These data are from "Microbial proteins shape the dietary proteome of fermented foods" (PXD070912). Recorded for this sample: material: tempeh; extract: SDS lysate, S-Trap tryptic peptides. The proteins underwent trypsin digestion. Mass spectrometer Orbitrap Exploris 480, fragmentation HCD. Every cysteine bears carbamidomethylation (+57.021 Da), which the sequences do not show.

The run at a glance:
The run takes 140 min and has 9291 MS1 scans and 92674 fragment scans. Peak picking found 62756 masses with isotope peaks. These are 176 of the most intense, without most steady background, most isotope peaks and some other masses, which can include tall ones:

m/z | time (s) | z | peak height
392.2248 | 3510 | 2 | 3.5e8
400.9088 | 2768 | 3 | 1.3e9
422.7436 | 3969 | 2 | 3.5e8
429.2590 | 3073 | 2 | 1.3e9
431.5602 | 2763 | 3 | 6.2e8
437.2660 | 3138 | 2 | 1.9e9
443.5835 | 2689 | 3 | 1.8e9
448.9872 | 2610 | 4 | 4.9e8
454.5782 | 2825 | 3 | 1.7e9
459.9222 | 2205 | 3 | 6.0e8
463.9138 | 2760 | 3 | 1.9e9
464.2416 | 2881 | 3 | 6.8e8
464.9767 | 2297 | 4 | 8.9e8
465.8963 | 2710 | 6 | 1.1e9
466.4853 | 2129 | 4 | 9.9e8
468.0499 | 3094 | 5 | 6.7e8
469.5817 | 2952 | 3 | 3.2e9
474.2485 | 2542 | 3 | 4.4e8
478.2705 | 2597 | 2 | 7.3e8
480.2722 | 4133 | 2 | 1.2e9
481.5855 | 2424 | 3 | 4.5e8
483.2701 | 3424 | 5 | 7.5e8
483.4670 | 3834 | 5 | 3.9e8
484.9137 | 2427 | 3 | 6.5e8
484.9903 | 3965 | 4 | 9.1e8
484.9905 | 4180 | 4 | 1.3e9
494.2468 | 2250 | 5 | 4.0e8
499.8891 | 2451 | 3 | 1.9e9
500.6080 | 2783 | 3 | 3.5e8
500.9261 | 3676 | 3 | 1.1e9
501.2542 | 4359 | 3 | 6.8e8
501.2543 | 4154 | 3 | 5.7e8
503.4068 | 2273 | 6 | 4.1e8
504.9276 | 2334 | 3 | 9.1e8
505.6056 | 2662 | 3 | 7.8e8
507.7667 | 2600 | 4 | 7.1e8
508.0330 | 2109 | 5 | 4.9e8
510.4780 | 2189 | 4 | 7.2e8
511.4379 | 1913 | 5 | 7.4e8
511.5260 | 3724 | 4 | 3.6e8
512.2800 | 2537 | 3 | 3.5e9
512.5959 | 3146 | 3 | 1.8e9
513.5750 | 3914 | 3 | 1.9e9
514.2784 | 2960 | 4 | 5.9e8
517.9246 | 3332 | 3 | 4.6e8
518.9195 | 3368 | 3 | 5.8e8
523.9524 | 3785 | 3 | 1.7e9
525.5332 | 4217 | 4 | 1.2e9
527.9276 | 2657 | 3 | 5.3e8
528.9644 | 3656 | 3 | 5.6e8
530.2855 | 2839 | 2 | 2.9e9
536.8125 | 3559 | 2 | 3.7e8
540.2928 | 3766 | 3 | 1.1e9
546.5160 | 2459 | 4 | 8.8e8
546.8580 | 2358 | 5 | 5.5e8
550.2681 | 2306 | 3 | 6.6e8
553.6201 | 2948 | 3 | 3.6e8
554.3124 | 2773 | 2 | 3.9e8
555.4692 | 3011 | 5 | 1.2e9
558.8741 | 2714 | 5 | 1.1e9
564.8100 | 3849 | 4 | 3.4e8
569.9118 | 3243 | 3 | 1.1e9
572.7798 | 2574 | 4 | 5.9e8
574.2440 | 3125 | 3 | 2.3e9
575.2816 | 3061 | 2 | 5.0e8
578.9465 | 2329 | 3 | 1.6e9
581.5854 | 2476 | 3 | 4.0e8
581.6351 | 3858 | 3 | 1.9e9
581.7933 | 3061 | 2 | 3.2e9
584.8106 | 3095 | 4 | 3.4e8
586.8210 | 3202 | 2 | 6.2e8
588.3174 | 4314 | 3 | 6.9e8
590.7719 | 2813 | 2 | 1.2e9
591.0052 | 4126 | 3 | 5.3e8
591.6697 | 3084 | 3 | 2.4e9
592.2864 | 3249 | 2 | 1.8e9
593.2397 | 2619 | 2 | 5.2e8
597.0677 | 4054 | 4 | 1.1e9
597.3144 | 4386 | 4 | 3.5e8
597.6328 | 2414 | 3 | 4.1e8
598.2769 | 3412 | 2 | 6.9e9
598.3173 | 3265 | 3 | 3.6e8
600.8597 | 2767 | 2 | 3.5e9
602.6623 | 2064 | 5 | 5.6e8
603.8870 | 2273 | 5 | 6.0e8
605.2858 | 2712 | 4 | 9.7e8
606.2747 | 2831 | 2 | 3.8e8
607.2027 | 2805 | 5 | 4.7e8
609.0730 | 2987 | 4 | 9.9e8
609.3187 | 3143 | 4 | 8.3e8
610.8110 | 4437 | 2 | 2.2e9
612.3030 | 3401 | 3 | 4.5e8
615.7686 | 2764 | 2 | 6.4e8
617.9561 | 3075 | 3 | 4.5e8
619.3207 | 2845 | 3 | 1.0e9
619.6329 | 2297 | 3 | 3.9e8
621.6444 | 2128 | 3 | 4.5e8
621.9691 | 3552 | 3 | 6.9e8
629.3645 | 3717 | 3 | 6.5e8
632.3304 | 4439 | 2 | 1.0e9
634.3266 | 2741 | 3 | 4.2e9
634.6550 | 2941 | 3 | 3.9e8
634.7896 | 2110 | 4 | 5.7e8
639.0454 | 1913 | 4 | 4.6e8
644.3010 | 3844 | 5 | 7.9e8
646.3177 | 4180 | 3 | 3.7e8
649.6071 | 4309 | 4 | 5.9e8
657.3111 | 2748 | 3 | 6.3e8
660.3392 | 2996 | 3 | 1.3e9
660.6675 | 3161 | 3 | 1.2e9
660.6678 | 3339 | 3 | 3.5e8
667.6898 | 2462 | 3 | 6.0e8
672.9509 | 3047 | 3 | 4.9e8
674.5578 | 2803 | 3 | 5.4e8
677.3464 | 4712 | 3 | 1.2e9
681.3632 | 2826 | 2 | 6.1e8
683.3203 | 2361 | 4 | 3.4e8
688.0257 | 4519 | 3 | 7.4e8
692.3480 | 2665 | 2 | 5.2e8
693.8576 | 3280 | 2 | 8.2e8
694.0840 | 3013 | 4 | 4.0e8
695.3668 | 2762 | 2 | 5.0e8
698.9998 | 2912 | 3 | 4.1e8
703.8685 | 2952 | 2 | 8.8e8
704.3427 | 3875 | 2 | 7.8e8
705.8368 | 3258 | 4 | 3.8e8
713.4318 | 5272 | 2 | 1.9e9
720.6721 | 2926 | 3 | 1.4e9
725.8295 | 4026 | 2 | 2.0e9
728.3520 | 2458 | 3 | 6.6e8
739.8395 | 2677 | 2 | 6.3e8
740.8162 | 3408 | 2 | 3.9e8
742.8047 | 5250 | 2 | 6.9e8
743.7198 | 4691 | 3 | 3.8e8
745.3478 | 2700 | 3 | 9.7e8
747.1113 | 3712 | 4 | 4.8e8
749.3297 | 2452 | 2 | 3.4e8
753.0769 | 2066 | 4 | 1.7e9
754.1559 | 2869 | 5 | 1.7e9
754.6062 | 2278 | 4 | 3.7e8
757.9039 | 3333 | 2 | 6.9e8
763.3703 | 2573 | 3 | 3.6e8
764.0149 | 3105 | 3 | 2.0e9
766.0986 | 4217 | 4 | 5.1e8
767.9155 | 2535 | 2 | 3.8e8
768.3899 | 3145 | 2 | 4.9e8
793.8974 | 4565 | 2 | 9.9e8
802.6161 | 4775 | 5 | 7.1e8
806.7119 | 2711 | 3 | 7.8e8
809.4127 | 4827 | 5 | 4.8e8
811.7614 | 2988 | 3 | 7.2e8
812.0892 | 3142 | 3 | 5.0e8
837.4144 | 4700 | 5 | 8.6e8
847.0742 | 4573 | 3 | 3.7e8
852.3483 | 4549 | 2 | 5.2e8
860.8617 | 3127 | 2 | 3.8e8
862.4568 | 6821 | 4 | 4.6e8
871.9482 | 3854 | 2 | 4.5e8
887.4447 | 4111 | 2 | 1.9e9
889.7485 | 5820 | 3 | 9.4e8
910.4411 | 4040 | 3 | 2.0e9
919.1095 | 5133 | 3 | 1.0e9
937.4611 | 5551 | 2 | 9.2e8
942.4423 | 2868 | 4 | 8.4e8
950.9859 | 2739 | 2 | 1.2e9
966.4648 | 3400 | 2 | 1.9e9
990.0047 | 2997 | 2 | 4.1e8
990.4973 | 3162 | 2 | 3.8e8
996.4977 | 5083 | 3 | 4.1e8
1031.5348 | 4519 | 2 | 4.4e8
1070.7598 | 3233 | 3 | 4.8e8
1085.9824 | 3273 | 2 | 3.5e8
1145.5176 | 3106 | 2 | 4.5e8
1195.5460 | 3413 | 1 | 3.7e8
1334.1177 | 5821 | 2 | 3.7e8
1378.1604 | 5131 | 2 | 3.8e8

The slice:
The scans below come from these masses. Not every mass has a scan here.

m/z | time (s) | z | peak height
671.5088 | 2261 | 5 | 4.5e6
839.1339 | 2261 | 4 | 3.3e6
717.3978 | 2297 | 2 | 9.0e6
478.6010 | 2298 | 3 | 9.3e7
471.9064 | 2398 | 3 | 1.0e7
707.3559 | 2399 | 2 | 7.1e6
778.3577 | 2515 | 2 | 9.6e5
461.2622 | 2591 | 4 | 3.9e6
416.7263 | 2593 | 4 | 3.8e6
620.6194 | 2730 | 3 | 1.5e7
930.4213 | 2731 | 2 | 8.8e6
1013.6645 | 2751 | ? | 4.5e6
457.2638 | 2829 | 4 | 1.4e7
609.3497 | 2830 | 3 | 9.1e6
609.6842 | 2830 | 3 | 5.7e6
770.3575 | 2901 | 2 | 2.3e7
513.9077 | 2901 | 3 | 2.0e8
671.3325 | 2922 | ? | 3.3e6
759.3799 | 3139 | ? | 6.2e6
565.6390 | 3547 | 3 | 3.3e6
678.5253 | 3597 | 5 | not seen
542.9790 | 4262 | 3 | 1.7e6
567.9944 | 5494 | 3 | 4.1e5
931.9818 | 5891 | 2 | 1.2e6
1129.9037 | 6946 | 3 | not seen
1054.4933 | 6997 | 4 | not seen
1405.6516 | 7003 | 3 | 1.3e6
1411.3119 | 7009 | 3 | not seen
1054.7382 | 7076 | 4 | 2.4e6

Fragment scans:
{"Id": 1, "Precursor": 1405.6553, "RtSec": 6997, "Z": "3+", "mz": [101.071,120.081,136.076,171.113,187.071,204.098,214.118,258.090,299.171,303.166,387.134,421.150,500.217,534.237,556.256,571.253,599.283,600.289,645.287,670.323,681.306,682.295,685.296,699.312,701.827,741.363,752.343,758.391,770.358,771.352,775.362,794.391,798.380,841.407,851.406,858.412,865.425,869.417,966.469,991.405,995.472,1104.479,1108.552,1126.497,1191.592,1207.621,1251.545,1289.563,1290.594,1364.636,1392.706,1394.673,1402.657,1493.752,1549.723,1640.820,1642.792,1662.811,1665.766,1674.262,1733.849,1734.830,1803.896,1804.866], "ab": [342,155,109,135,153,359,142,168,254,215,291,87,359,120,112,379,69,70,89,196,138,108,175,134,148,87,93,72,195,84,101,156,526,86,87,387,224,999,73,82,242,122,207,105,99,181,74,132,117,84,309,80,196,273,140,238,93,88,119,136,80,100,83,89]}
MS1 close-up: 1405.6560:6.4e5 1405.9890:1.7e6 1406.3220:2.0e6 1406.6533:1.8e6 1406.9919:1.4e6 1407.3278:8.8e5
Ion assignments:
- y_2+ +NA, 204.098
- y_3+ +V, 303.166
- y_9+, 858.412
- y_10+ +H, 995.472
- y_11+ +L, 1108.552
- y_12+ +V, 1207.621
- y_14+ +GQ, 1392.706
- y_15+ +T, 1493.752
- y_16+ +F, 1640.820
- y_17+ +Y, 1803.896
- b_2+ +VA, 171.113
- b_3+ +Q, 299.171
- b_5+ +PC, 556.256
- b_6+ +E, 685.296
- b_7+ +I, 798.380
- b_8+ +A, 869.417
- b_9+ +P, 966.469
- b_10+ +C, 1126.497
- b_11+ +Y, 1289.563
- b_12+ +L, 1402.657
- b_13+ +F, 1549.723
- b_14+ +L, 1662.811
- b_15+ +A, 1733.849
- y_2-NH3+, 187.071
- b_8-H2O+, 851.406
- internal VN, 214.118
- internal PC, 258.090
- internal PCE, 387.134
- internal PCY, 421.150
- internal PCEI, 500.217
- internal PCYL, 534.237
- internal PCEIA, 571.253
- internal PCYLF, 681.306
- internal PCYLFL, 794.391
- imm. Q, 101.071
- imm. F, 120.081
- imm. Y, 136.076
Peptide matches:
#1 VAQPCEIAPCYLFLATCQDSSYFTGQVLHPNGGMVVNA - 99%

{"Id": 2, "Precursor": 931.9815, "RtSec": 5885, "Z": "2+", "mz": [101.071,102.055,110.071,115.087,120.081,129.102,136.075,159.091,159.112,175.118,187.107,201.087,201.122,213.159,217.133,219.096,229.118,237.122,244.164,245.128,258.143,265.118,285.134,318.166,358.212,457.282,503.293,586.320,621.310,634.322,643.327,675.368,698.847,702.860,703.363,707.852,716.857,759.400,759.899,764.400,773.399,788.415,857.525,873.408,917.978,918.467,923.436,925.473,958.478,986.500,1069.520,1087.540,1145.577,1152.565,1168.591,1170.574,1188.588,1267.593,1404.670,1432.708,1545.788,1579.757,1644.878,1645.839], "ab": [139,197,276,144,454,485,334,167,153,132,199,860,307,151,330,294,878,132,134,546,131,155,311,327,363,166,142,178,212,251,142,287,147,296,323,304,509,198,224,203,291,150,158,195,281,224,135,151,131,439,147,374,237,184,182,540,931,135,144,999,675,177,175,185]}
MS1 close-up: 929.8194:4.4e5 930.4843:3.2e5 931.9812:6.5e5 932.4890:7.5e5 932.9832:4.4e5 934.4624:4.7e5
Ion assignments:
- y_2+ +EA, 219.096
- y_3+ +V, 318.166
- y_6+ +PFI, 675.368
- b_2+ +YT, 265.118
- b_8+, 873.408
- b_9+ +I, 986.500
- b_10+ +T, 1087.540
- b_11+ +T, 1188.588
- b_12++ +P, 643.327
- b_13+ +F, 1432.708
- b_13++, 716.857
- b_14+ +I, 1545.788
- b_14++, 773.399
- y_2-H2O+, 201.087
- b_10-H2O+, 1069.520
- b_11-H2O+, 1170.574
- b_12-H2O++, 634.322
- b_13-H2O++, 707.852
- b_14-H2O++, 764.400
- a_2+, 237.122
- internal SV-CO, 159.112
- internal SV, 187.107
- internal VE-CO, 201.122
- internal IV, 213.159
- internal PF-CO, 217.133
- internal VE, 229.118
- internal PF, 245.128
- internal IGS, 258.143
- internal PFI, 358.212
- internal PFIV, 457.282
- internal PFIVE, 586.320
- imm. E, 102.055
- imm. H, 110.071
- imm. F, 120.081
- imm. Y, 136.075
Peptide matches:
#1 YTIGSVDHITTPFIVEA - 99%

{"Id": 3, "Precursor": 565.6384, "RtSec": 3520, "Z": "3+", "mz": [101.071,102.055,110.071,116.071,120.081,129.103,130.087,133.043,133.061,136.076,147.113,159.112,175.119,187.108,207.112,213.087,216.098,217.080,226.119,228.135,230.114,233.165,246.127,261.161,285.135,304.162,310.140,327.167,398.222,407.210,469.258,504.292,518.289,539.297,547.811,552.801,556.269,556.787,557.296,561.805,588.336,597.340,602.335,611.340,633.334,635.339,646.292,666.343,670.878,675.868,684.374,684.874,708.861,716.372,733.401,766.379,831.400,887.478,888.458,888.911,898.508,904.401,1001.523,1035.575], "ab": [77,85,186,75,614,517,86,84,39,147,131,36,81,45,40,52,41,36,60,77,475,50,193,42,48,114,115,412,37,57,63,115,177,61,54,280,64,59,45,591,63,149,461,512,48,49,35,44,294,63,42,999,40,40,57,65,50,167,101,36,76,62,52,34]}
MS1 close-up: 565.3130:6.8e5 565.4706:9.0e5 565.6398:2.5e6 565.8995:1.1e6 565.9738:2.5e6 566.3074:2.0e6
Ion assignments:
- y_1+ +N, 133.061
- y_2+ +P, 230.114
- y_3+ +P, 327.167
- b_2+ +VS, 187.108
- b_8+, 898.508
- b_9+ +H, 1035.575
- b_9++, 518.289
- b_10++ +S, 561.805
- b_11++ +V, 611.340
- b_12++ +F, 684.874
- b_13++ +P, 733.401
- y_2-NH3+, 213.087
- y_3-NH3+, 310.140
- b_10-H2O++, 552.801
- b_11-H2O++, 602.335
- b_12-H2O++, 675.868
- a_2+, 159.112
- internal IN, 228.135
- imm. Q, 101.071
- imm. H, 110.071
- imm. F, 120.081
Peptide matches:
#1 VSSIRINQHSVFPPN - 99%

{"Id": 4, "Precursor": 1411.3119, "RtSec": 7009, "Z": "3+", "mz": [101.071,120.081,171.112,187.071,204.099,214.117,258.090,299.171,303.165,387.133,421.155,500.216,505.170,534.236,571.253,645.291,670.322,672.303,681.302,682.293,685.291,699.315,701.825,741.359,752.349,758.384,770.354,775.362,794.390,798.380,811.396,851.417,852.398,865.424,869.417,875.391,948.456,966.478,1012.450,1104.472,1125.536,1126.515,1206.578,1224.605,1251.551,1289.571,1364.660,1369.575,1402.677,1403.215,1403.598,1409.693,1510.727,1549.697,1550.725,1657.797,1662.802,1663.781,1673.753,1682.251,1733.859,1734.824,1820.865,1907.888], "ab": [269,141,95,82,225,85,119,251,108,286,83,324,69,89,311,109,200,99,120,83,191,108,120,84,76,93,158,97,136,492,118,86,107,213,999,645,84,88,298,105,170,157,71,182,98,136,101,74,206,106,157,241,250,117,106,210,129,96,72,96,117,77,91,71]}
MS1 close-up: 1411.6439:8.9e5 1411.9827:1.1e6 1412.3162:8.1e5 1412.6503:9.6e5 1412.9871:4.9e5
Compared with scan 1, this peptide measures about 16.97 Da heavier. Shared peaks include that scan's b_9+, b_10+, b_11+, b_13+, b_14+, b_15+, y_2+ and y_3+. Shifted by that mass: that scan's y_9+ to 875.391, y_10+ to 1012.450, y_11+ to 1125.536, y_12+ to 1224.605, y_14+ to 1409.693.
Ion assignments:
- y_2+ +NA, 204.099
- y_3+ +V, 303.165
- y_9+, 875.391
- y_10+ +H, 1012.450
- y_11+ +L, 1125.536
- y_12+ +V, 1224.605
- y_14+ +GQ, 1409.693
- y_15+ +T, 1510.727
- y_16+ +F, 1657.797
- y_17+ +Y, 1820.865
- y_18+ +S, 1907.888
- y_30++, 1682.251
- b_2+ +VA, 171.112
- b_3+ +Q, 299.171
- b_6+ +PCE, 685.291
- b_7+ +I, 798.380
- b_8+ +A, 869.417
- b_9+ +P, 966.478
- b_10+ +C, 1126.515
- b_11+ +Y, 1289.571
- b_13+ +LF, 1549.697
- b_14+ +L, 1662.802
- b_15+ +A, 1733.859
- y_2-NH3+, 187.071
- y_9-CH4SO+, 811.396
- y_30-NH3++, 1673.753
- b_8-H2O+, 851.417
- b_8-NH3+, 852.398
- b_9-H2O+, 948.456
- internal VN, 214.117
- internal PC, 258.090
- internal PCE, 387.133
- internal PCY, 421.155
- internal PCEI, 500.216
- internal TCQD, 505.170
- internal PCYL, 534.236
- internal PCEIA, 571.253
- internal PCYLF, 681.302
- internal PCYLFL, 794.390
- imm. Q, 101.071
- imm. F, 120.081
Peptide matches:
#1 VAQPCEIAPCYLFLATCQDSSYFTGQVLHPN[Deamidated]GGM[Oxidation]VVNA - 80%
#2 VAQPCEIAPCYLFLATCQDSSYFTGQVLHP[Oxidation]N[Deamidated]GGMVVNA - 10%

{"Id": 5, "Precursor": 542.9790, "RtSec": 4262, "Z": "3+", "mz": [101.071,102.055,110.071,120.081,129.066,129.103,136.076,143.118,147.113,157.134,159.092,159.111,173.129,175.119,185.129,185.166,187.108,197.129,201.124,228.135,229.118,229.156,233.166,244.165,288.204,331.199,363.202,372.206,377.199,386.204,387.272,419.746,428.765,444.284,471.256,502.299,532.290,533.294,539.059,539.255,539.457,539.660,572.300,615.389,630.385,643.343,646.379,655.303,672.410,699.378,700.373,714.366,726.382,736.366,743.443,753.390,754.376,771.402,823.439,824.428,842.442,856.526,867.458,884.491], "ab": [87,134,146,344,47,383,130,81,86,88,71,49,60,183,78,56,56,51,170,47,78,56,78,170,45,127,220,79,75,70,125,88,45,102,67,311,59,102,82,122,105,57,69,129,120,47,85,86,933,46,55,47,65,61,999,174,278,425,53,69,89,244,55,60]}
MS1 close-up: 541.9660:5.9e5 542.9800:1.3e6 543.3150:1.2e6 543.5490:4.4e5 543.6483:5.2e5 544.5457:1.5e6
Ion assignments:
- y_1+ +R, 175.119
- y_2+ +L, 288.204
- y_3+ +V, 387.272
- y_4+ +N[Deamidated], 502.299
- y_5+ +L, 615.389
- y_6+ +G, 672.410
- y_7+ +A, 743.443
- y_8+ +I, 856.526
- y_8++, 428.765
- b_8+, 771.402
- b_8++, 386.204
- b_9+ +I, 884.491
- b_7-NH3+, 655.303
- b_8-H2O+, 753.390
- b_8-NH3+, 754.376
- b_8-H2O++, 377.199
- b_9-NH3+, 867.458
- a_1+, 101.071
- internal AG, 129.066
- internal IA-CO, 157.134
- internal IA, 185.129
- internal LN[Deamidated]-CO, 201.124
- internal AGV, 228.135
- internal LN[Deamidated], 229.118
Peptide matches:
#1 QATKDAGVIAGLN[Deamidated]VLR - 99%

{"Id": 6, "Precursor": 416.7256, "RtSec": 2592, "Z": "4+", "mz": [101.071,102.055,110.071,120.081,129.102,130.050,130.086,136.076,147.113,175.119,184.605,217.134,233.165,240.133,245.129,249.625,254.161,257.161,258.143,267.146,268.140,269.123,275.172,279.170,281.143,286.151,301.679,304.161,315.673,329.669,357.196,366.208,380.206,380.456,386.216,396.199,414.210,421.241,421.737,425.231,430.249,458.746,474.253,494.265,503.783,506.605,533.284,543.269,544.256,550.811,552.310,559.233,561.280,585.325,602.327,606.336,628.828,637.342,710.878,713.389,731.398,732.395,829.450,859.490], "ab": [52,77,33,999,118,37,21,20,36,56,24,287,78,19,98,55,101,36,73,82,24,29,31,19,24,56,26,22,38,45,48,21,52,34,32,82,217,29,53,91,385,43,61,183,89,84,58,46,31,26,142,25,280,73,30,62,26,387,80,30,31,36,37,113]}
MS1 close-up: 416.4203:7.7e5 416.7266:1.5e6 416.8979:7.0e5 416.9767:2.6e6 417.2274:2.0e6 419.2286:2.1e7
Ion assignments:
- y_1+ +K, 147.113
- y_2+ +Q, 275.172
- y_5+ +PPH, 606.336
- y_7+ +PR, 859.490
- y_7++, 430.249
- y_8++ +F, 503.783
- y_9++ +P, 552.310
- b_2+ +ER, 286.151
- b_3+ +Q, 414.210
- b_4+ +F, 561.280
- b_4++, 281.143
- b_5++ +P, 329.669
- y_1-H2O+, 129.102
- y_1-NH3+, 130.086
- y_2-H2O+, 257.161
- y_2-NH3+, 258.143
- y_7-NH3++, 421.737
- b_2-H2O+, 268.140
- b_2-NH3+, 269.123
- b_3-H2O+, 396.199
- b_4-H2O+, 543.269
- b_4-NH3+, 544.256
- a_1+, 102.055
- a_3+, 386.216
- a_4+, 533.284
- internal FP-CO, 217.134
- internal FP, 245.129
- internal PR, 254.161
- internal PRPPH, 585.325
- internal PRPPHQ, 713.389
- imm. Q, 101.071
- imm. H, 110.071
- imm. F, 120.081
Peptide matches:
#1 ERQFPFPRPPHQK - 99%

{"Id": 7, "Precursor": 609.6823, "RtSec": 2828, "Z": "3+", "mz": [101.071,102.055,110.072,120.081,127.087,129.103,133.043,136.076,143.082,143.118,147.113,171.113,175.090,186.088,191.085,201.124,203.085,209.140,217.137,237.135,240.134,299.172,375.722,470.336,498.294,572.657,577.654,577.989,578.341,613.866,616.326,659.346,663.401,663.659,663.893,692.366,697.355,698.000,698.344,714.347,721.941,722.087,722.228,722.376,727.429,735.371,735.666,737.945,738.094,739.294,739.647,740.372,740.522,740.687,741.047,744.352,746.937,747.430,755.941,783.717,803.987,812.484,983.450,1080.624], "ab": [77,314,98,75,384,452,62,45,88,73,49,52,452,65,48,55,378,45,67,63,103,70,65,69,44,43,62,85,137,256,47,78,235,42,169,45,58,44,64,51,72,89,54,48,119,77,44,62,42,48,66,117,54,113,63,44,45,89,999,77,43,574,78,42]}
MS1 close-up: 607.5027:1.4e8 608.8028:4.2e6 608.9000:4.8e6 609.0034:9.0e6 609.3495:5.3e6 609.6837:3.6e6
Ion assignments:
- y_1+ +K, 147.113
- y_4+ +PLL, 470.336
- y_12++, 613.866
- y_13++ +V, 663.401
- y_14++ +Q, 727.429
- y_15++ +G, 755.941
- y_16++ +I, 812.484
- b_2+ +AM, 203.085
- y_1-H2O+, 129.103
- y_15-H2O++, 746.937
- y_15-NH3++, 747.430
- a_2+, 175.090
- internal IG-CO, 143.118
- internal IG, 171.113
- internal GQ, 186.088
- internal IGQ, 299.172
- imm. Q, 101.071
- imm. E, 102.055
Peptide matches:
#1 AMIGQVAGGGRTEKPLLK picked at isotope +1 - 90%

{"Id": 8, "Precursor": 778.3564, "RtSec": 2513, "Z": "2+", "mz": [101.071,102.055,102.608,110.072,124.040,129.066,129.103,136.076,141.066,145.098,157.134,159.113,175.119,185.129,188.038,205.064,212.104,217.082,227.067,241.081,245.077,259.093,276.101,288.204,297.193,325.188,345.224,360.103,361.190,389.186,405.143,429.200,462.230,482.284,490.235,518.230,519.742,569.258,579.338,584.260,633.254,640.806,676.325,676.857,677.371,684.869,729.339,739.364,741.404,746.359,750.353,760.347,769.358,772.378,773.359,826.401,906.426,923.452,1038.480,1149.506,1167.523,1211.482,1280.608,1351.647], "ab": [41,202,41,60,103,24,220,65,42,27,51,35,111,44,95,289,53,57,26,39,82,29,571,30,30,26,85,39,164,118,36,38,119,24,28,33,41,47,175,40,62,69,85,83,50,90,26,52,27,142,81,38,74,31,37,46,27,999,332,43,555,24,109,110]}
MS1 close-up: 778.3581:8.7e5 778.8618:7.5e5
Ion assignments:
- y_1+ +R, 175.119
- y_2+ +I, 288.204
- y_3+ +G, 345.224
- y_4+ +H, 482.284
- y_5+ +P, 579.338
- y_6+ +C, 739.364
- y_7+ +S, 826.401
- y_8+ +P, 923.452
- y_8++, 462.230
- y_9+ +D, 1038.480
- y_9++, 519.742
- y_10+ +E, 1167.523
- y_10++, 584.260
- y_11+ +I, 1280.608
- y_11++, 640.806
- y_12+ +A, 1351.647
- y_12++, 676.325
- b_2+ +GM[Oxidation], 205.064
- b_3+ +A, 276.101
- b_4+ +I, 389.186
- b_5+ +E, 518.230
- b_6+ +D, 633.254
- b_11+, 1211.482
- y_8-NH3+, 906.426
- y_10-H2O+, 1149.506
- b_2-CH4SO+, 141.066
- b_3-CH4SO+, 212.104
- b_4-CH4SO+, 325.188
- b_6-CH4SO+, 569.258
- a_4+, 361.190
- a_5+, 490.235
- parent-CH4SO++, 746.359
- internal AI-CO, 157.134
- internal AI, 185.129
- internal ED-CO, 217.082
- internal ED-H2O, 227.067
- internal ED, 245.077
- internal AIED, 429.200
- imm. E, 102.055
- imm. H, 110.072
Peptide matches:
#1 GM[Oxidation]AIEDPSCPHGIR - 99%

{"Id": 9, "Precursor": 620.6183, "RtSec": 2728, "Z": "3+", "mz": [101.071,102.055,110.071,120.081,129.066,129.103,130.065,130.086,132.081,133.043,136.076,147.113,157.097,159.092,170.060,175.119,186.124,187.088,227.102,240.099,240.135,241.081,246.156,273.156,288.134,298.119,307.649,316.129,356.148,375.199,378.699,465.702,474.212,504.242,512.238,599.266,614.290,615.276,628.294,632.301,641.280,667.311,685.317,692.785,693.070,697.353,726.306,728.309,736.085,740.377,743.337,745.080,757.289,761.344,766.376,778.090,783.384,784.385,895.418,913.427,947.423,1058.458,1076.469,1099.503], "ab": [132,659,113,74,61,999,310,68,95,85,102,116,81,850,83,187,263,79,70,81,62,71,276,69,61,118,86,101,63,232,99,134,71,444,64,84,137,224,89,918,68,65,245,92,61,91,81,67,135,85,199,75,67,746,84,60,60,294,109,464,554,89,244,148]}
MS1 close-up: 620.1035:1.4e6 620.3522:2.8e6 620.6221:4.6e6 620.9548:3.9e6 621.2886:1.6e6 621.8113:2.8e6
Ion assignments:
- y_1+ +R, 175.119
- y_2+ +A, 246.156
- y_3+ +E, 375.199
- y_4+ +E, 504.242
- y_5+ +Q, 632.301
- y_6+ +E, 761.344
- y_7+ +W, 947.423
- y_7++, 474.212
- y_8+ +E, 1076.469
- b_2+ +GK, 186.124
- b_3+ +S, 273.156
- b_6+ +PEE, 628.294
- b_7+ +G, 685.317
- b_8+ +V, 784.385
- b_9+ +E, 913.427
- b_10+ +W, 1099.503
- y_5-H2O+, 614.290
- y_5-NH3+, 615.276
- y_5-H2O++, 307.649
- y_7-NH3++, 465.702
- y_8-H2O+, 1058.458
- b_7-H2O+, 667.311
- b_8-H2O+, 766.376
- b_9-H2O+, 895.418
- internal GV-CO, 129.103
- internal GV, 157.097
- internal PE, 227.102
- internal EW-CO, 288.134
- internal EW-H2O, 298.119
- internal EW, 316.129
- internal PEE, 356.148
- internal PEEGV, 512.238
- internal PEEGVE, 641.280
- imm. Q, 101.071
- imm. E, 102.055
- imm. W, 159.092
Peptide matches:
#1 GKSPEEGVEWEQEEAR - 99%

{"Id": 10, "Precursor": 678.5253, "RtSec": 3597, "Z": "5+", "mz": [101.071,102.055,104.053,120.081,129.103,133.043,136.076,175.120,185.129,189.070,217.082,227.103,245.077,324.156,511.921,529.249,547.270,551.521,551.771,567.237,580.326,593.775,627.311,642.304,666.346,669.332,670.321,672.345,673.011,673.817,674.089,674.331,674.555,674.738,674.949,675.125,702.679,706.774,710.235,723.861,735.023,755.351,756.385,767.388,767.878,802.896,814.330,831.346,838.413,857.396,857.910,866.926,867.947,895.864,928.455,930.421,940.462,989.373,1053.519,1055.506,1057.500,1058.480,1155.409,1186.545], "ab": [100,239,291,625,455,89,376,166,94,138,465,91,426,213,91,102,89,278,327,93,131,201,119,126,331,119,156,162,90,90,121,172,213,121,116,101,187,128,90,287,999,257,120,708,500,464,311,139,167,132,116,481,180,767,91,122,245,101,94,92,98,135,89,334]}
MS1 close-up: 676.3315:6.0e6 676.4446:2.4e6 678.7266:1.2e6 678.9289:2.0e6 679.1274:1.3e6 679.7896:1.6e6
Ion assignments:
- y_1+ +R, 175.120
- y_10++, 580.326
- y_12++ +GD, 666.346
- y_13++ +D, 723.861
- y_14++ +S, 767.388
- y_14+++, 511.921
- y_15++ +A, 802.896
- y_16++ +A, 838.413
- y_17++ +G, 866.926
- y_18++ +F, 940.462
- y_18+++, 627.311
- y_19+++ +E, 670.321
- y_20++ +P, 1053.519
- y_20+++, 702.679
- y_21+++ +P, 735.023
- b_2+ +MG, 189.070
- b_9+, 928.455
- b_10+ +E, 1057.500
- b_10++, 529.249
- b_11+ +E, 1186.545
- b_11++, 593.775
- b_12++ +P, 642.304
- b_14++ +PE, 755.351
- b_16++ +FG, 857.396
- y_17-H2O++, 857.910
- parent-NH3^5, 675.125
- internal SE, 217.082
- internal EP, 227.103
- internal EPP, 324.156
- imm. Q, 101.071
- imm. E, 102.055
- imm. M, 104.053
- imm. F, 120.081
Peptide matches:
#1 MGLGKSEPQEEPPEFGAASDGDADRNMVLGKR - 90%

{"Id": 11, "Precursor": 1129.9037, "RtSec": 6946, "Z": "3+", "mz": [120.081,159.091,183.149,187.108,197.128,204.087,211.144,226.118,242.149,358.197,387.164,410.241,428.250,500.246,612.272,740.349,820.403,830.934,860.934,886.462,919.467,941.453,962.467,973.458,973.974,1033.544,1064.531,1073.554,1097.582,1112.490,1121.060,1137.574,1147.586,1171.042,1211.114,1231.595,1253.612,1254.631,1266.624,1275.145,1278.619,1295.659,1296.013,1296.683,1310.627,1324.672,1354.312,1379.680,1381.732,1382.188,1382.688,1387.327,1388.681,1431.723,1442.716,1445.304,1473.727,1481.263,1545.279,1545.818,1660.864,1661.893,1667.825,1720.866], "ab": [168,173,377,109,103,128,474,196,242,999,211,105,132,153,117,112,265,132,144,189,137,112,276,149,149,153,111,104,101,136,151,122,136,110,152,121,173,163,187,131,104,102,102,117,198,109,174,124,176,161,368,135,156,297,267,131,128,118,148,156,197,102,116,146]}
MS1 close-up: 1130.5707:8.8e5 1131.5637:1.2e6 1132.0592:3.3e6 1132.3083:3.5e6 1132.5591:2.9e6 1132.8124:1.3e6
Ion assignments:
- y_8+, 820.403
- y_9+ +V, 919.467
- y_11+ +DL, 1147.586
- y_12+ +Y, 1310.627
- y_16+, 1720.866
- y_16++, 860.934
- b_3+ +EAW, 387.164
- b_4+ +L, 500.246
- b_12+, 1442.716
- b_14+ +PQ, 1667.825
- b_19++, 1121.060
- y_2-NH3+, 187.108
- y_23-NH3++, 1278.619
- y_25-NH3++, 1379.680
- b_11-H2O+, 1295.659
- imm. W, 159.091
Peptide matches:
#1 EAWLIDSIEKQEPQPLEAYDLVSDLSVDGK - 90%

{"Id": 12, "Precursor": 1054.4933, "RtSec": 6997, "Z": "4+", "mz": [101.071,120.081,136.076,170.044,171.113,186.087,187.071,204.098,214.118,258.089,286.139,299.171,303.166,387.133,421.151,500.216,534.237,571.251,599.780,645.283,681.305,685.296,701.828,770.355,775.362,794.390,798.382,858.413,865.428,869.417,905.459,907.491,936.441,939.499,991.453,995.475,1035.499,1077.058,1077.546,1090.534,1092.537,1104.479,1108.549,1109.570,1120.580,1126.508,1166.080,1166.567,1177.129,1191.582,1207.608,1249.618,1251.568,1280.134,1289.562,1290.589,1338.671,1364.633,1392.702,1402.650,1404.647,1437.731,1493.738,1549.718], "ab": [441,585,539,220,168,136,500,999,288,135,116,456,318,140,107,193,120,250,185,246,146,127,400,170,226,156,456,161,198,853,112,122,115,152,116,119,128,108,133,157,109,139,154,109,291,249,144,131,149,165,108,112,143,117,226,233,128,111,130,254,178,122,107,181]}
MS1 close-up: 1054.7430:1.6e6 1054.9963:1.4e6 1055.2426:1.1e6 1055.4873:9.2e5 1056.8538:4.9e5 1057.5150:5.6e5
The same neutral mass as scan 1, at another charge and at about the same time. Recurring here: that scan's b_13+, y_2+, y_3+, y_9+, y_10+, y_11+, y_14+ and y_15+.
Ion assignments:
- y_2+ +NA, 204.098
- y_3+ +V, 303.166
- y_9+, 858.413
- y_10+ +H, 995.475
- y_11+ +L, 1108.549
- y_14+ +GQV, 1392.702
- y_15+ +T, 1493.738
- b_2+ +VA, 171.113
- b_3+ +Q, 299.171
- b_6+ +PCE, 685.296
- b_7+ +I, 798.382
- b_8+ +A, 869.417
- b_10+ +PC, 1126.508
- b_11+ +Y, 1289.562
- b_12+ +L, 1402.650
- b_13+ +F, 1549.718
- y_2-H2O+, 186.087
- y_2-NH3+, 187.071
- y_3-NH3+, 286.139
- internal VN, 214.118
- internal PC, 258.089
- internal PCE, 387.133
- internal PCY, 421.151
- internal PCEI, 500.216
- internal PCYL, 534.237
- internal PCEIA, 571.251
- internal PCYLF, 681.305
- internal PCYLFL, 794.390
- imm. Q, 101.071
- imm. F, 120.081
- imm. Y, 136.076
Peptide matches:
#1 VAQPCEIAPCYLFLATCQDSSYFTGQVLHPNGGMVVNA - 90%

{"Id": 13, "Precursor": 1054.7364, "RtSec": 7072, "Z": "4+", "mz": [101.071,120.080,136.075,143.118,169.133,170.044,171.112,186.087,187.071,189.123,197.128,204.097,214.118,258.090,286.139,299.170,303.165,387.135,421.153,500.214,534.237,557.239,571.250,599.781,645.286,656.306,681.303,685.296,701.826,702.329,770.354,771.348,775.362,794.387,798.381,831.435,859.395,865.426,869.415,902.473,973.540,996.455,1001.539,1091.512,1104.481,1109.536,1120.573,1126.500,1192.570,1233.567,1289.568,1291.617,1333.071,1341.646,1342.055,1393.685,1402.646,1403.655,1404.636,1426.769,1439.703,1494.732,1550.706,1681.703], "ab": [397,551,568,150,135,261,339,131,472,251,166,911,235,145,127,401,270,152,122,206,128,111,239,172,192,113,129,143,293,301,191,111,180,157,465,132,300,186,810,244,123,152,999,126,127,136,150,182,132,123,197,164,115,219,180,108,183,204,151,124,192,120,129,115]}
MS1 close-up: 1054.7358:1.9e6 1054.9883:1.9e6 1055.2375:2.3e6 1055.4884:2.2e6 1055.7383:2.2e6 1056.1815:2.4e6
Against scan 12, this peptide measures about 0.97 Da heavier. The peaks in common include that scan's b_6+, b_7+, b_8+, b_10+, b_11+, b_12+, y_2+ and y_3+. Shifted by that mass: scan 12's y_9+ to 859.395, y_10+ to 996.455, y_11+ to 1109.536, y_14+ to 1393.685, y_15+ to 1494.732.
Ion assignments:
- y_2+ +NA, 204.097
- y_3+ +V, 303.165
- y_9+, 859.395
- y_10+ +H, 996.455
- y_11+ +L, 1109.536
- y_14+ +GQV, 1393.685
- y_15+ +T, 1494.732
- b_2+ +VA, 171.112
- b_3+ +Q, 299.170
- b_6+ +PCE, 685.296
- b_7+ +I, 798.381
- b_8+ +A, 869.415
- b_10+ +PC, 1126.500
- b_11+ +Y, 1289.568
- b_12+ +L, 1402.646
- y_2-H2O+, 186.087
- y_2-NH3+, 187.071
- y_3-NH3+, 286.139
- a_2+, 143.118
- internal VN, 214.118
- internal PC, 258.090
- internal PCE, 387.135
- internal PCY, 421.153
- internal PCEI, 500.214
- internal PCYL, 534.237
- internal PN[Deamidated]GGMV, 557.239
- internal PCEIA, 571.250
- internal PCYLF, 681.303
- internal PCYLFL, 794.387
- imm. Q, 101.071
- imm. F, 120.080
- imm. Y, 136.075
- b_12+ isotope, 1403.655
Peptide matches:
#1 VAQPCEIAPCYLFLATCQDSSYFTGQVLHPN[Deamidated]GGMVVNA - 80%

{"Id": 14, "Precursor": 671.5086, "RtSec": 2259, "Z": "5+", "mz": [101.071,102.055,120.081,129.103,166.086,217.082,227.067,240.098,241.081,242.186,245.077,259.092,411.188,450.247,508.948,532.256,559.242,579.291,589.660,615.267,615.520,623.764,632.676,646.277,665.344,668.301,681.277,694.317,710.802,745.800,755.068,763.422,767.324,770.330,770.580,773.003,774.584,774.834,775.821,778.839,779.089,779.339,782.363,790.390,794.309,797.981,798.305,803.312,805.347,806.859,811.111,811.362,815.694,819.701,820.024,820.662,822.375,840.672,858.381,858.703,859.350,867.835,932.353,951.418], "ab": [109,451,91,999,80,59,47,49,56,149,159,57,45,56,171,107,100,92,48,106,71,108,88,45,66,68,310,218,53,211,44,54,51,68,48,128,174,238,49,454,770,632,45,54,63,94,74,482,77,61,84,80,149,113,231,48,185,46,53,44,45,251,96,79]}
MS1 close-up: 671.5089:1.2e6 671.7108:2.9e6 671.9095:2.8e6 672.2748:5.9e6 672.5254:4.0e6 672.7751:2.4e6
Ion assignments:
- y_4+, 532.256
- y_10++, 646.277
- y_11++ +E, 710.802
- y_18+++, 773.003
- y_19+++ +Q, 815.694
- y_20+++ +Q, 858.381
- b_2+ +IK, 242.186
- y_1-H2O+, 129.103
- imm. Q, 101.071
- imm. E, 102.055
Peptide matches:
#1 IKPPTDEQQQRPQEEEEEEEDEKPQCK - 85%

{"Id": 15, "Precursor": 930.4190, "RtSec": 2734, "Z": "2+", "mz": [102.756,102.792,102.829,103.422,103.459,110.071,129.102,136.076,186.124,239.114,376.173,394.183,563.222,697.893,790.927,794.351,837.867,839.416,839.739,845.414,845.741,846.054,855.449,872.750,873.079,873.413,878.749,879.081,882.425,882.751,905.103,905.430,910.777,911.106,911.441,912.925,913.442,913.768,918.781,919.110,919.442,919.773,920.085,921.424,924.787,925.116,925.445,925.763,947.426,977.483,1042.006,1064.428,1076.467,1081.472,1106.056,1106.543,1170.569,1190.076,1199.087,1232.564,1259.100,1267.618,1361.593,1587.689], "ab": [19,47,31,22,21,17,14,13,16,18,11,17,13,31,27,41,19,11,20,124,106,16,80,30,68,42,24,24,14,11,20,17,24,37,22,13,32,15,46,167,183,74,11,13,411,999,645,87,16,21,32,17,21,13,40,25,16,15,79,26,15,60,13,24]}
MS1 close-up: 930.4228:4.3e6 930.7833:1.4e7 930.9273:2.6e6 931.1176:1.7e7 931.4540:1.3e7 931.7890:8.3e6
Same neutral mass as scan 9, at another charge and at about the same time. Recurring here: scan 9's b_2+, b_9+, y_7+ and y_8+.
Ion assignments:
- y_7+, 947.426
- y_8+ +E, 1076.467
- y_10+ +GV, 1232.564
- y_11+ +E, 1361.593
- y_13+ +PE, 1587.689
- y_13++, 794.351
- y_14++ +S, 837.867
- b_2+ +GK, 186.124
- b_9+, 913.442
- parent-H2O++, 921.424
Peptide matches:
#1 GKSPEEGVEWEQEEAR - 90%

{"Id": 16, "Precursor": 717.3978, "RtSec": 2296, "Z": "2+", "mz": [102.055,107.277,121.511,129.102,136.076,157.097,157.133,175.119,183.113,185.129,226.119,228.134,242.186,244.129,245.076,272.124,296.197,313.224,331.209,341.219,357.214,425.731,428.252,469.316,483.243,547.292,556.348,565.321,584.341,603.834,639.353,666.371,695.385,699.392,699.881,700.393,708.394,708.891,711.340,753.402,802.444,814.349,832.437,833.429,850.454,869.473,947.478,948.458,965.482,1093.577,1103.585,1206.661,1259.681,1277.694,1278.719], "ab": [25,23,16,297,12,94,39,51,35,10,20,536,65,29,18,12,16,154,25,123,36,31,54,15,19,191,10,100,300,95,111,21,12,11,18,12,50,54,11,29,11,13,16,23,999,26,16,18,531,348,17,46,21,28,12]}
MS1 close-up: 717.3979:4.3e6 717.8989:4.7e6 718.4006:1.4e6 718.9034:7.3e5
Ion assignments:
- y_1+ +R, 175.119
- y_3+ +GV, 331.209
- y_5+ +PH, 565.321
- y_6+ +T, 666.371
- y_7+ +S, 753.402
- y_8+ +P, 850.454
- y_8++, 425.731
- y_9+ +D, 965.482
- y_9++, 483.243
- y_10+ +K, 1093.577
- y_10++, 547.292
- y_11+ +I, 1206.661
- y_11++, 603.834
- y_12+ +A, 1277.694
- y_12++, 639.353
- b_2+ +GV, 157.097
- b_3+ +A, 228.134
- b_4+ +I, 341.219
- b_5+ +K, 469.316
- b_6+ +D, 584.341
- b_9+ +PST, 869.473
- b_11+ +PH, 1103.585
- b_13+ +GV, 1259.681
- y_8-H2O+, 832.437
- y_8-NH3+, 833.429
- y_9-H2O+, 947.478
- y_9-NH3+, 948.458
- a_2+, 129.102
- a_4+, 313.224
- a_6+, 556.348
- parent-H2O++, 708.394
- parent-NH3++, 708.891
- internal AI-CO, 157.133
- internal AI, 185.129
- internal IK, 242.186
- internal KD, 244.129
- internal IKD, 357.214
- internal AIKD, 428.252
Peptide matches:
#1 GVAIKDPSTPHGVR - 99%

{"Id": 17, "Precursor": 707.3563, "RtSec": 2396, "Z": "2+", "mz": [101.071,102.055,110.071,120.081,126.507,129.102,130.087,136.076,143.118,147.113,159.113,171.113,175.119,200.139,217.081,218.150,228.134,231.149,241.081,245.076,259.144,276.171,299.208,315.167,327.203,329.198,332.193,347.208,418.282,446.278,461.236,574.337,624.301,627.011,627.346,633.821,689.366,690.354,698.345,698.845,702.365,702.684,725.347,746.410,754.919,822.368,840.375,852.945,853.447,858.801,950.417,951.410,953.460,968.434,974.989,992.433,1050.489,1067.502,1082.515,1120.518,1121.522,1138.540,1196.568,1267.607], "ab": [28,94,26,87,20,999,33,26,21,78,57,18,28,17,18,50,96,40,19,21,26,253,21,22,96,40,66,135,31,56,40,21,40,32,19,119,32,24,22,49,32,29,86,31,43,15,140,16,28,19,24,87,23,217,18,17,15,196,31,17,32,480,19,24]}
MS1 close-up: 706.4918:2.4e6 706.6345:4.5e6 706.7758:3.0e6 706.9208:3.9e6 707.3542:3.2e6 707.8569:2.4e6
Ion assignments:
- y_1+ +K, 147.113
- y_2+ +A, 218.150
- y_3+ +N, 332.193
- y_4+ +E, 461.236
- y_5+ +Y, 624.301
- y_6+ +T, 725.347
- y_7+ +D, 840.375
- y_8+ +Q, 968.434
- y_9+ +V, 1067.502
- y_10+ +A, 1138.540
- y_11++ +K, 633.821
- b_2+ +FK, 276.171
- b_3+ +A, 347.208
- b_4+ +V, 446.278
- b_5+ +Q, 574.337
- b_6+ +D, 689.366
- b_9+ +TYE, 1082.515
- b_10+ +N, 1196.568
- b_11+ +A, 1267.607
- y_1-H2O+, 129.102
- y_1-NH3+, 130.087
- y_2-H2O+, 200.139
- y_3-NH3+, 315.167
- y_7-H2O+, 822.368
- y_8-H2O+, 950.417
- y_8-NH3+, 951.410
- y_10-NH3+, 1121.522
- b_2-NH3+, 259.144
- b_3-H2O+, 329.198
- a_4+, 418.282
- parent-H2O++, 698.345
- parent-NH3++, 698.845
- internal AV-CO, 143.118
- internal AV, 171.113
- internal DT, 217.081
- internal VQ, 228.134
- internal KAV, 299.208
- imm. Q, 101.071
- imm. E, 102.055
- imm. F, 120.081
- imm. Y, 136.076
Peptide matches:
#1 FKAVQDTYENAK - 99%

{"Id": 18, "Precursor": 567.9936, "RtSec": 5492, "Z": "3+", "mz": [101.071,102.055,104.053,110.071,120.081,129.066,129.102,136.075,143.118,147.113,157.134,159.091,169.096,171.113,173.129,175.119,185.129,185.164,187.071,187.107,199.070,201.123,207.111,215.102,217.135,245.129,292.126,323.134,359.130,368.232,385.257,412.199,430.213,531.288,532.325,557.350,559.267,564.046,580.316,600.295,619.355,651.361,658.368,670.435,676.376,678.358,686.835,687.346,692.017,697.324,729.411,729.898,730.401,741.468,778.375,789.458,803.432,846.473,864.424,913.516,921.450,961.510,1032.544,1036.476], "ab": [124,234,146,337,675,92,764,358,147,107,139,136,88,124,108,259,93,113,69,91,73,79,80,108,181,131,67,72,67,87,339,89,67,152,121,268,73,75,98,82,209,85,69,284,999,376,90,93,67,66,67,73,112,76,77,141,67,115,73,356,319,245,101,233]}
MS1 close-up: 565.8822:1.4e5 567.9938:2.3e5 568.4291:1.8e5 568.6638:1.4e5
Ion assignments:
- y_1+ +R, 175.119
- y_3+ +PI, 385.257
- y_4+ +F, 532.325
- y_5+ +S, 619.355
- y_6+ +G, 676.376
- y_7+ +L, 789.458
- y_8+ +G, 846.473
- y_9+ +D, 961.510
- y_10+ +A, 1032.544
- b_5+, 557.350
- b_6+ +I, 670.435
- b_7+ +A, 741.468
- b_9+ +DG, 913.516
- y_3-NH3+, 368.232
- y_6-H2O+, 658.368
- internal GL-CO, 143.118
- internal LA-CO, 157.134
- internal GL, 171.113
- internal LA, 185.129
- internal AD, 187.071
- internal IM-CO, 217.135
- internal IM, 245.129
- internal GSF, 292.126
- imm. M, 104.053
- imm. F, 120.081
Peptide matches:
#1 KIMLAIADGLGSFPIR - 99%

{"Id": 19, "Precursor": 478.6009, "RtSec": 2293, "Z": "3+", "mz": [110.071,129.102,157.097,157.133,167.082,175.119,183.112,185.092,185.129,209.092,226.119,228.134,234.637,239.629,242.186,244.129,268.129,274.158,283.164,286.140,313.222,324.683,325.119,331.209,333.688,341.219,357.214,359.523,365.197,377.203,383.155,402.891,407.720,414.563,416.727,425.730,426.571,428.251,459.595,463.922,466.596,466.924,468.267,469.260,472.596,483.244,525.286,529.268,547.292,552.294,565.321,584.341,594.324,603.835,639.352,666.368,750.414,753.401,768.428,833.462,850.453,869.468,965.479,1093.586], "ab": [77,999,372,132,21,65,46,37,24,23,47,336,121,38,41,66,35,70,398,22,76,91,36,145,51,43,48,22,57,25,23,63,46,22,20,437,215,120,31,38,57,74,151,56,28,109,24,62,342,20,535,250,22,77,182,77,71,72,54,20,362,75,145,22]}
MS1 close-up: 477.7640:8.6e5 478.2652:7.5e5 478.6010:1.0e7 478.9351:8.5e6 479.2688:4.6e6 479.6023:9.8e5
Same neutral mass as scan 16, in a different charge state and at about the same time. Recurring here: that scan's y_7+, y_8+, y_8++, y_9+, y_9++, y_10++, y_11++ and y_12++.
Ion assignments:
- y_1+ +R, 175.119
- y_3+ +GV, 331.209
- y_4+ +H, 468.267
- y_4++, 234.637
- y_5+ +P, 565.321
- y_5++, 283.164
- y_6+ +T, 666.368
- y_6++, 333.688
- y_7+ +S, 753.401
- y_7++, 377.203
- y_8+ +P, 850.453
- y_8++, 425.730
- y_9+ +D, 965.479
- y_9++, 483.244
- y_10++ +K, 547.292
- y_11++ +I, 603.835
- y_11+++, 402.891
- y_12++ +A, 639.352
- y_12+++, 426.571
- y_13+++ +V, 459.595
- b_2+ +GV, 157.097
- b_3+ +A, 228.134
- b_4+ +I, 341.219
- b_6+ +KD, 584.341
- b_8+ +PS, 768.428
- b_9+ +T, 869.468
- b_11++ +PH, 552.294
- y_6-H2O++, 324.683
- y_8-H2O++, 416.727
- b_8-H2O+, 750.414
- a_2+, 129.102
- a_4+, 313.222
- parent-H2O+++, 472.596
- internal AI-CO, 157.133
- internal PS-H2O, 167.082
- internal PS, 185.092
- internal AI, 185.129
- internal IK, 242.186
- internal KD, 244.129
- internal PST-H2O, 268.129
- internal PST, 286.140
- internal IKD, 357.214
- internal AIKD, 428.251
- imm. H, 110.071
Peptide matches:
#1 GVAIKDPSTPHGVR - 99%

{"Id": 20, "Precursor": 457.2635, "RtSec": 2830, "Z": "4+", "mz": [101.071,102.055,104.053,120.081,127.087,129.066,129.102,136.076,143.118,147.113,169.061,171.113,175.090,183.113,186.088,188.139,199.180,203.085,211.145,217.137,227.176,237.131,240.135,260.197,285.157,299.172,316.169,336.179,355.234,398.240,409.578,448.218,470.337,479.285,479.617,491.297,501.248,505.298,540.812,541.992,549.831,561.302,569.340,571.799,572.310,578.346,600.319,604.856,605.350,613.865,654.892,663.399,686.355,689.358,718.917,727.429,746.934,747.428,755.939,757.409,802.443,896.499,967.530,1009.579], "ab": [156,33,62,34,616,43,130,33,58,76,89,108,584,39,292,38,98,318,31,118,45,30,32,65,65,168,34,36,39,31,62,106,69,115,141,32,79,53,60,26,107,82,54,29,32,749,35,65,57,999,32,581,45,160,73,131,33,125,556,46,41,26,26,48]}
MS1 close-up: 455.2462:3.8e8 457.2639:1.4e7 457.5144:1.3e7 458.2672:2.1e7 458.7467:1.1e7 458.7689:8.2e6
Ion assignments:
- y_1+ +K, 147.113
- y_2+ +L, 260.197
- y_4+ +PL, 470.337
- y_10++, 549.831
- y_11++ +G, 578.346
- y_12++ +A, 613.865
- y_12+++, 409.578
- y_13++ +V, 663.399
- y_14++ +Q, 727.429
- y_15++ +G, 755.939
- y_16+++ +I, 541.992
- b_2+ +AM, 203.085
- b_3+ +I, 316.169
- b_5+ +GQ, 501.248
- b_6+ +V, 600.319
- y_1-H2O+, 129.102
- y_6-H2O++, 355.234
- y_11-H2O++, 569.340
- y_12-H2O++, 604.856
- y_12-NH3++, 605.350
- y_13-NH3++, 654.892
- y_14-NH3++, 718.917
- y_15-H2O++, 746.934
- y_15-NH3++, 747.428
- a_2+, 175.090
- internal AG, 129.066
- internal IG-CO, 143.118
- internal IG, 171.113
- internal GQ, 186.088
- internal LL-CO, 199.180
- internal PL, 211.145
- internal LL, 227.176
- internal GQV, 285.157
- internal IGQ, 299.172
- internal IGQV, 398.240
- imm. Q, 101.071
- imm. E, 102.055
- imm. M, 104.053
Peptide matches:
#1 AMIGQVAGGGRTEKPLLK - 99%

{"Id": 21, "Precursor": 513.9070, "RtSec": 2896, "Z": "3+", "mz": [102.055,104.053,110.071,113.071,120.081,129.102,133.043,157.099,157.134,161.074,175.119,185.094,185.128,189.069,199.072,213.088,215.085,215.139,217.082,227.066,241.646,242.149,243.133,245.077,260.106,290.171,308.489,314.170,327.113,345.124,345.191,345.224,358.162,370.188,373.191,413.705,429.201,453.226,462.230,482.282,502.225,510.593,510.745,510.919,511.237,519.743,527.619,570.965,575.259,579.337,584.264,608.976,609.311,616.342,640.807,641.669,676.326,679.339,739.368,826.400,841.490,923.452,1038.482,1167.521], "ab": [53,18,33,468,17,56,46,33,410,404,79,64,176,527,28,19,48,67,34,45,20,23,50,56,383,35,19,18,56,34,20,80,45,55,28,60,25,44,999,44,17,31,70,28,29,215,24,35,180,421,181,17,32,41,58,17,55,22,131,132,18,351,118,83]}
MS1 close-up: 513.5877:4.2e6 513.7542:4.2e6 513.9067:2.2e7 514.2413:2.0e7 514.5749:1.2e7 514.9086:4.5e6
Against scan 8, this peptide measures about 16.00 Da lighter. Recurring here: that scan's y_8+, y_8++, y_9+, y_9++, y_10+, y_10++, y_11++ and y_12++. Shifted by that mass: scan 8's b_2+ to 189.069, b_3+ to 260.106, b_4+ to 373.191.
Ion assignments:
- y_1+ +R, 175.119
- y_3+ +GI, 345.224
- y_4+ +H, 482.282
- y_4++, 241.646
- y_5+ +P, 579.337
- y_5++, 290.171
- y_6+ +C, 739.368
- y_6++, 370.188
- y_7+ +S, 826.400
- y_7++, 413.705
- y_8+ +P, 923.452
- y_8++, 462.230
- y_9+ +D, 1038.482
- y_9++, 519.743
- y_10+ +E, 1167.521
- y_10++, 584.264
- y_11++ +I, 640.807
- y_12++ +A, 676.326
- b_2+ +GM, 189.069
- b_3+ +A, 260.106
- b_4+ +I, 373.191
- y_8-H2O++, 453.226
- y_10-H2O++, 575.259
- a_2+, 161.074
- internal PS-CO, 157.099
- internal AI-CO, 157.134
- internal PS, 185.094
- internal AI, 185.128
- internal DP, 213.088
- internal IE-CO, 215.139
- internal ED-CO, 217.082
- internal ED-H2O, 227.066
- internal IE, 243.133
- internal ED, 245.077
- internal AIE, 314.170
- internal PSC-H2O, 327.113
- internal PSC, 345.124
- internal IED, 358.162
- internal AIED, 429.201
- imm. E, 102.055
- imm. M, 104.053
- imm. H, 110.071
- imm. C(cam), 133.043
Peptide matches:
#1 GMAIEDPSCPHGIR - 99%

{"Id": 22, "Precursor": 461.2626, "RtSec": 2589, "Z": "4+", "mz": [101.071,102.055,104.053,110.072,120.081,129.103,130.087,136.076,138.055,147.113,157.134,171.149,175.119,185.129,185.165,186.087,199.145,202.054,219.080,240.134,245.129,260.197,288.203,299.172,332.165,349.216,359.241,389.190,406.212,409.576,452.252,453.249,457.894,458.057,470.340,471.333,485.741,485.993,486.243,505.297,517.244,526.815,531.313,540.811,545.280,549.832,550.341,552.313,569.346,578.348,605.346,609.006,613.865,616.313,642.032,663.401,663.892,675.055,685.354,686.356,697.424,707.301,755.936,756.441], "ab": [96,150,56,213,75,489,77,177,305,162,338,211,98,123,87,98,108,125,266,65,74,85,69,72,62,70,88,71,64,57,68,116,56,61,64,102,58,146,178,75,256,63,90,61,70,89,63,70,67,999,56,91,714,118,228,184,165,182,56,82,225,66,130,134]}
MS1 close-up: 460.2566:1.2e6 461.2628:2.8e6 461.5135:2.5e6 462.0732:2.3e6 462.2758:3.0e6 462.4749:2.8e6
Against scan 20, this peptide measures about 16.00 Da heavier. Shared peaks include that scan's y_2+, y_4+, y_10++, y_11++, y_12++, y_12+++, y_13++ and y_15++. Shifted by that mass: scan 20's b_2+ to 219.080, b_3+ to 332.165, b_5+ to 517.244, b_6+ to 616.313.
Ion assignments:
- y_1+ +K, 147.113
- y_2+ +L, 260.197
- y_4+ +PL, 470.340
- y_10++, 549.832
- y_11++ +G, 578.348
- y_12++ +A, 613.865
- y_12+++, 409.576
- y_13++ +V, 663.401
- y_15++ +GQ, 755.936
- b_2+ +AM[Oxidation], 219.080
- b_3+ +I, 332.165
- b_4+ +G, 389.190
- b_5+ +Q, 517.244
- b_6+ +V, 616.313
- y_1-H2O+, 129.103
- y_1-NH3+, 130.087
- y_11-H2O++, 569.346
- y_12-NH3++, 605.346
- b_5-CH4SO+, 453.249
- b_6-CH4SO+, 552.313
- internal AGG, 186.087
- internal IGQ, 299.172
- imm. Q, 101.071
- imm. E, 102.055
- imm. M, 104.053
- y_15++ isotope, 756.441
Peptide matches:
#1 AM[Oxidation]IGQVAGGGRTEKPLLK - 99%

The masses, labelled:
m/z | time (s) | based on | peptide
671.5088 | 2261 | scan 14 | IKPPTDEQQQRPQEEEEEEEDEKPQCK
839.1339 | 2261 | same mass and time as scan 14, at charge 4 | IKPPTDEQQQRPQEEEEEEEDEKPQCK
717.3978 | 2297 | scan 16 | GVAIKDPSTPHGVR
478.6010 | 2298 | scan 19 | GVAIKDPSTPHGVR
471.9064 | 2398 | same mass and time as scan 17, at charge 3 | FKAVQDTYENAK
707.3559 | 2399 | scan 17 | FKAVQDTYENAK
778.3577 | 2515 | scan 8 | GM[Oxidation]AIEDPSCPHGIR
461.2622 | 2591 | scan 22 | AM[Oxidation]IGQVAGGGRTEKPLLK
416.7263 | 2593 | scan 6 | ERQFPFPRPPHQK
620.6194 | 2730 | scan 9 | GKSPEEGVEWEQEEAR
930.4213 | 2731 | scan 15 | GKSPEEGVEWEQEEAR
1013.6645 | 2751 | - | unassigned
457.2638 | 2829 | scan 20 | AMIGQVAGGGRTEKPLLK
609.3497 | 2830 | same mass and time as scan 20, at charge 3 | AMIGQVAGGGRTEKPLLK
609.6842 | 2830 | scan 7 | AMIGQVAGGGRTEKPLLK picked at isotope +1
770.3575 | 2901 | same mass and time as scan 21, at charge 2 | GMAIEDPSCPHGIR
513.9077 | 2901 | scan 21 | GMAIEDPSCPHGIR
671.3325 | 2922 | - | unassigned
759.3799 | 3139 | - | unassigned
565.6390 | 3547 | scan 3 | VSSIRINQHSVFPPN
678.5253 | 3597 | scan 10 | MGLGKSEPQEEPPEFGAASDGDADRNMVLGKR
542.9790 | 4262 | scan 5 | QATKDAGVIAGLN[Deamidated]VLR
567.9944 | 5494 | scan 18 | KIMLAIADGLGSFPIR
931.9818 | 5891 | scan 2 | YTIGSVDHITTPFIVEA
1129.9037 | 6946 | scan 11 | EAWLIDSIEKQEPQPLEAYDLVSDLSVDGK
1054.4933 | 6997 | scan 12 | VAQPCEIAPCYLFLATCQDSSYFTGQVLHPNGGMVVNA
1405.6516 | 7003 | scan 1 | VAQPCEIAPCYLFLATCQDSSYFTGQVLHPNGGMVVNA
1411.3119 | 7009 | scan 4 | VAQPCEIAPCYLFLATCQDSSYFTGQVLHPN[Deamidated]GGM[Oxidation]VVNA (site uncertain)
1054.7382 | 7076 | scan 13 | VAQPCEIAPCYLFLATCQDSSYFTGQVLHPN[Deamidated]GGMVVNA (uncertain)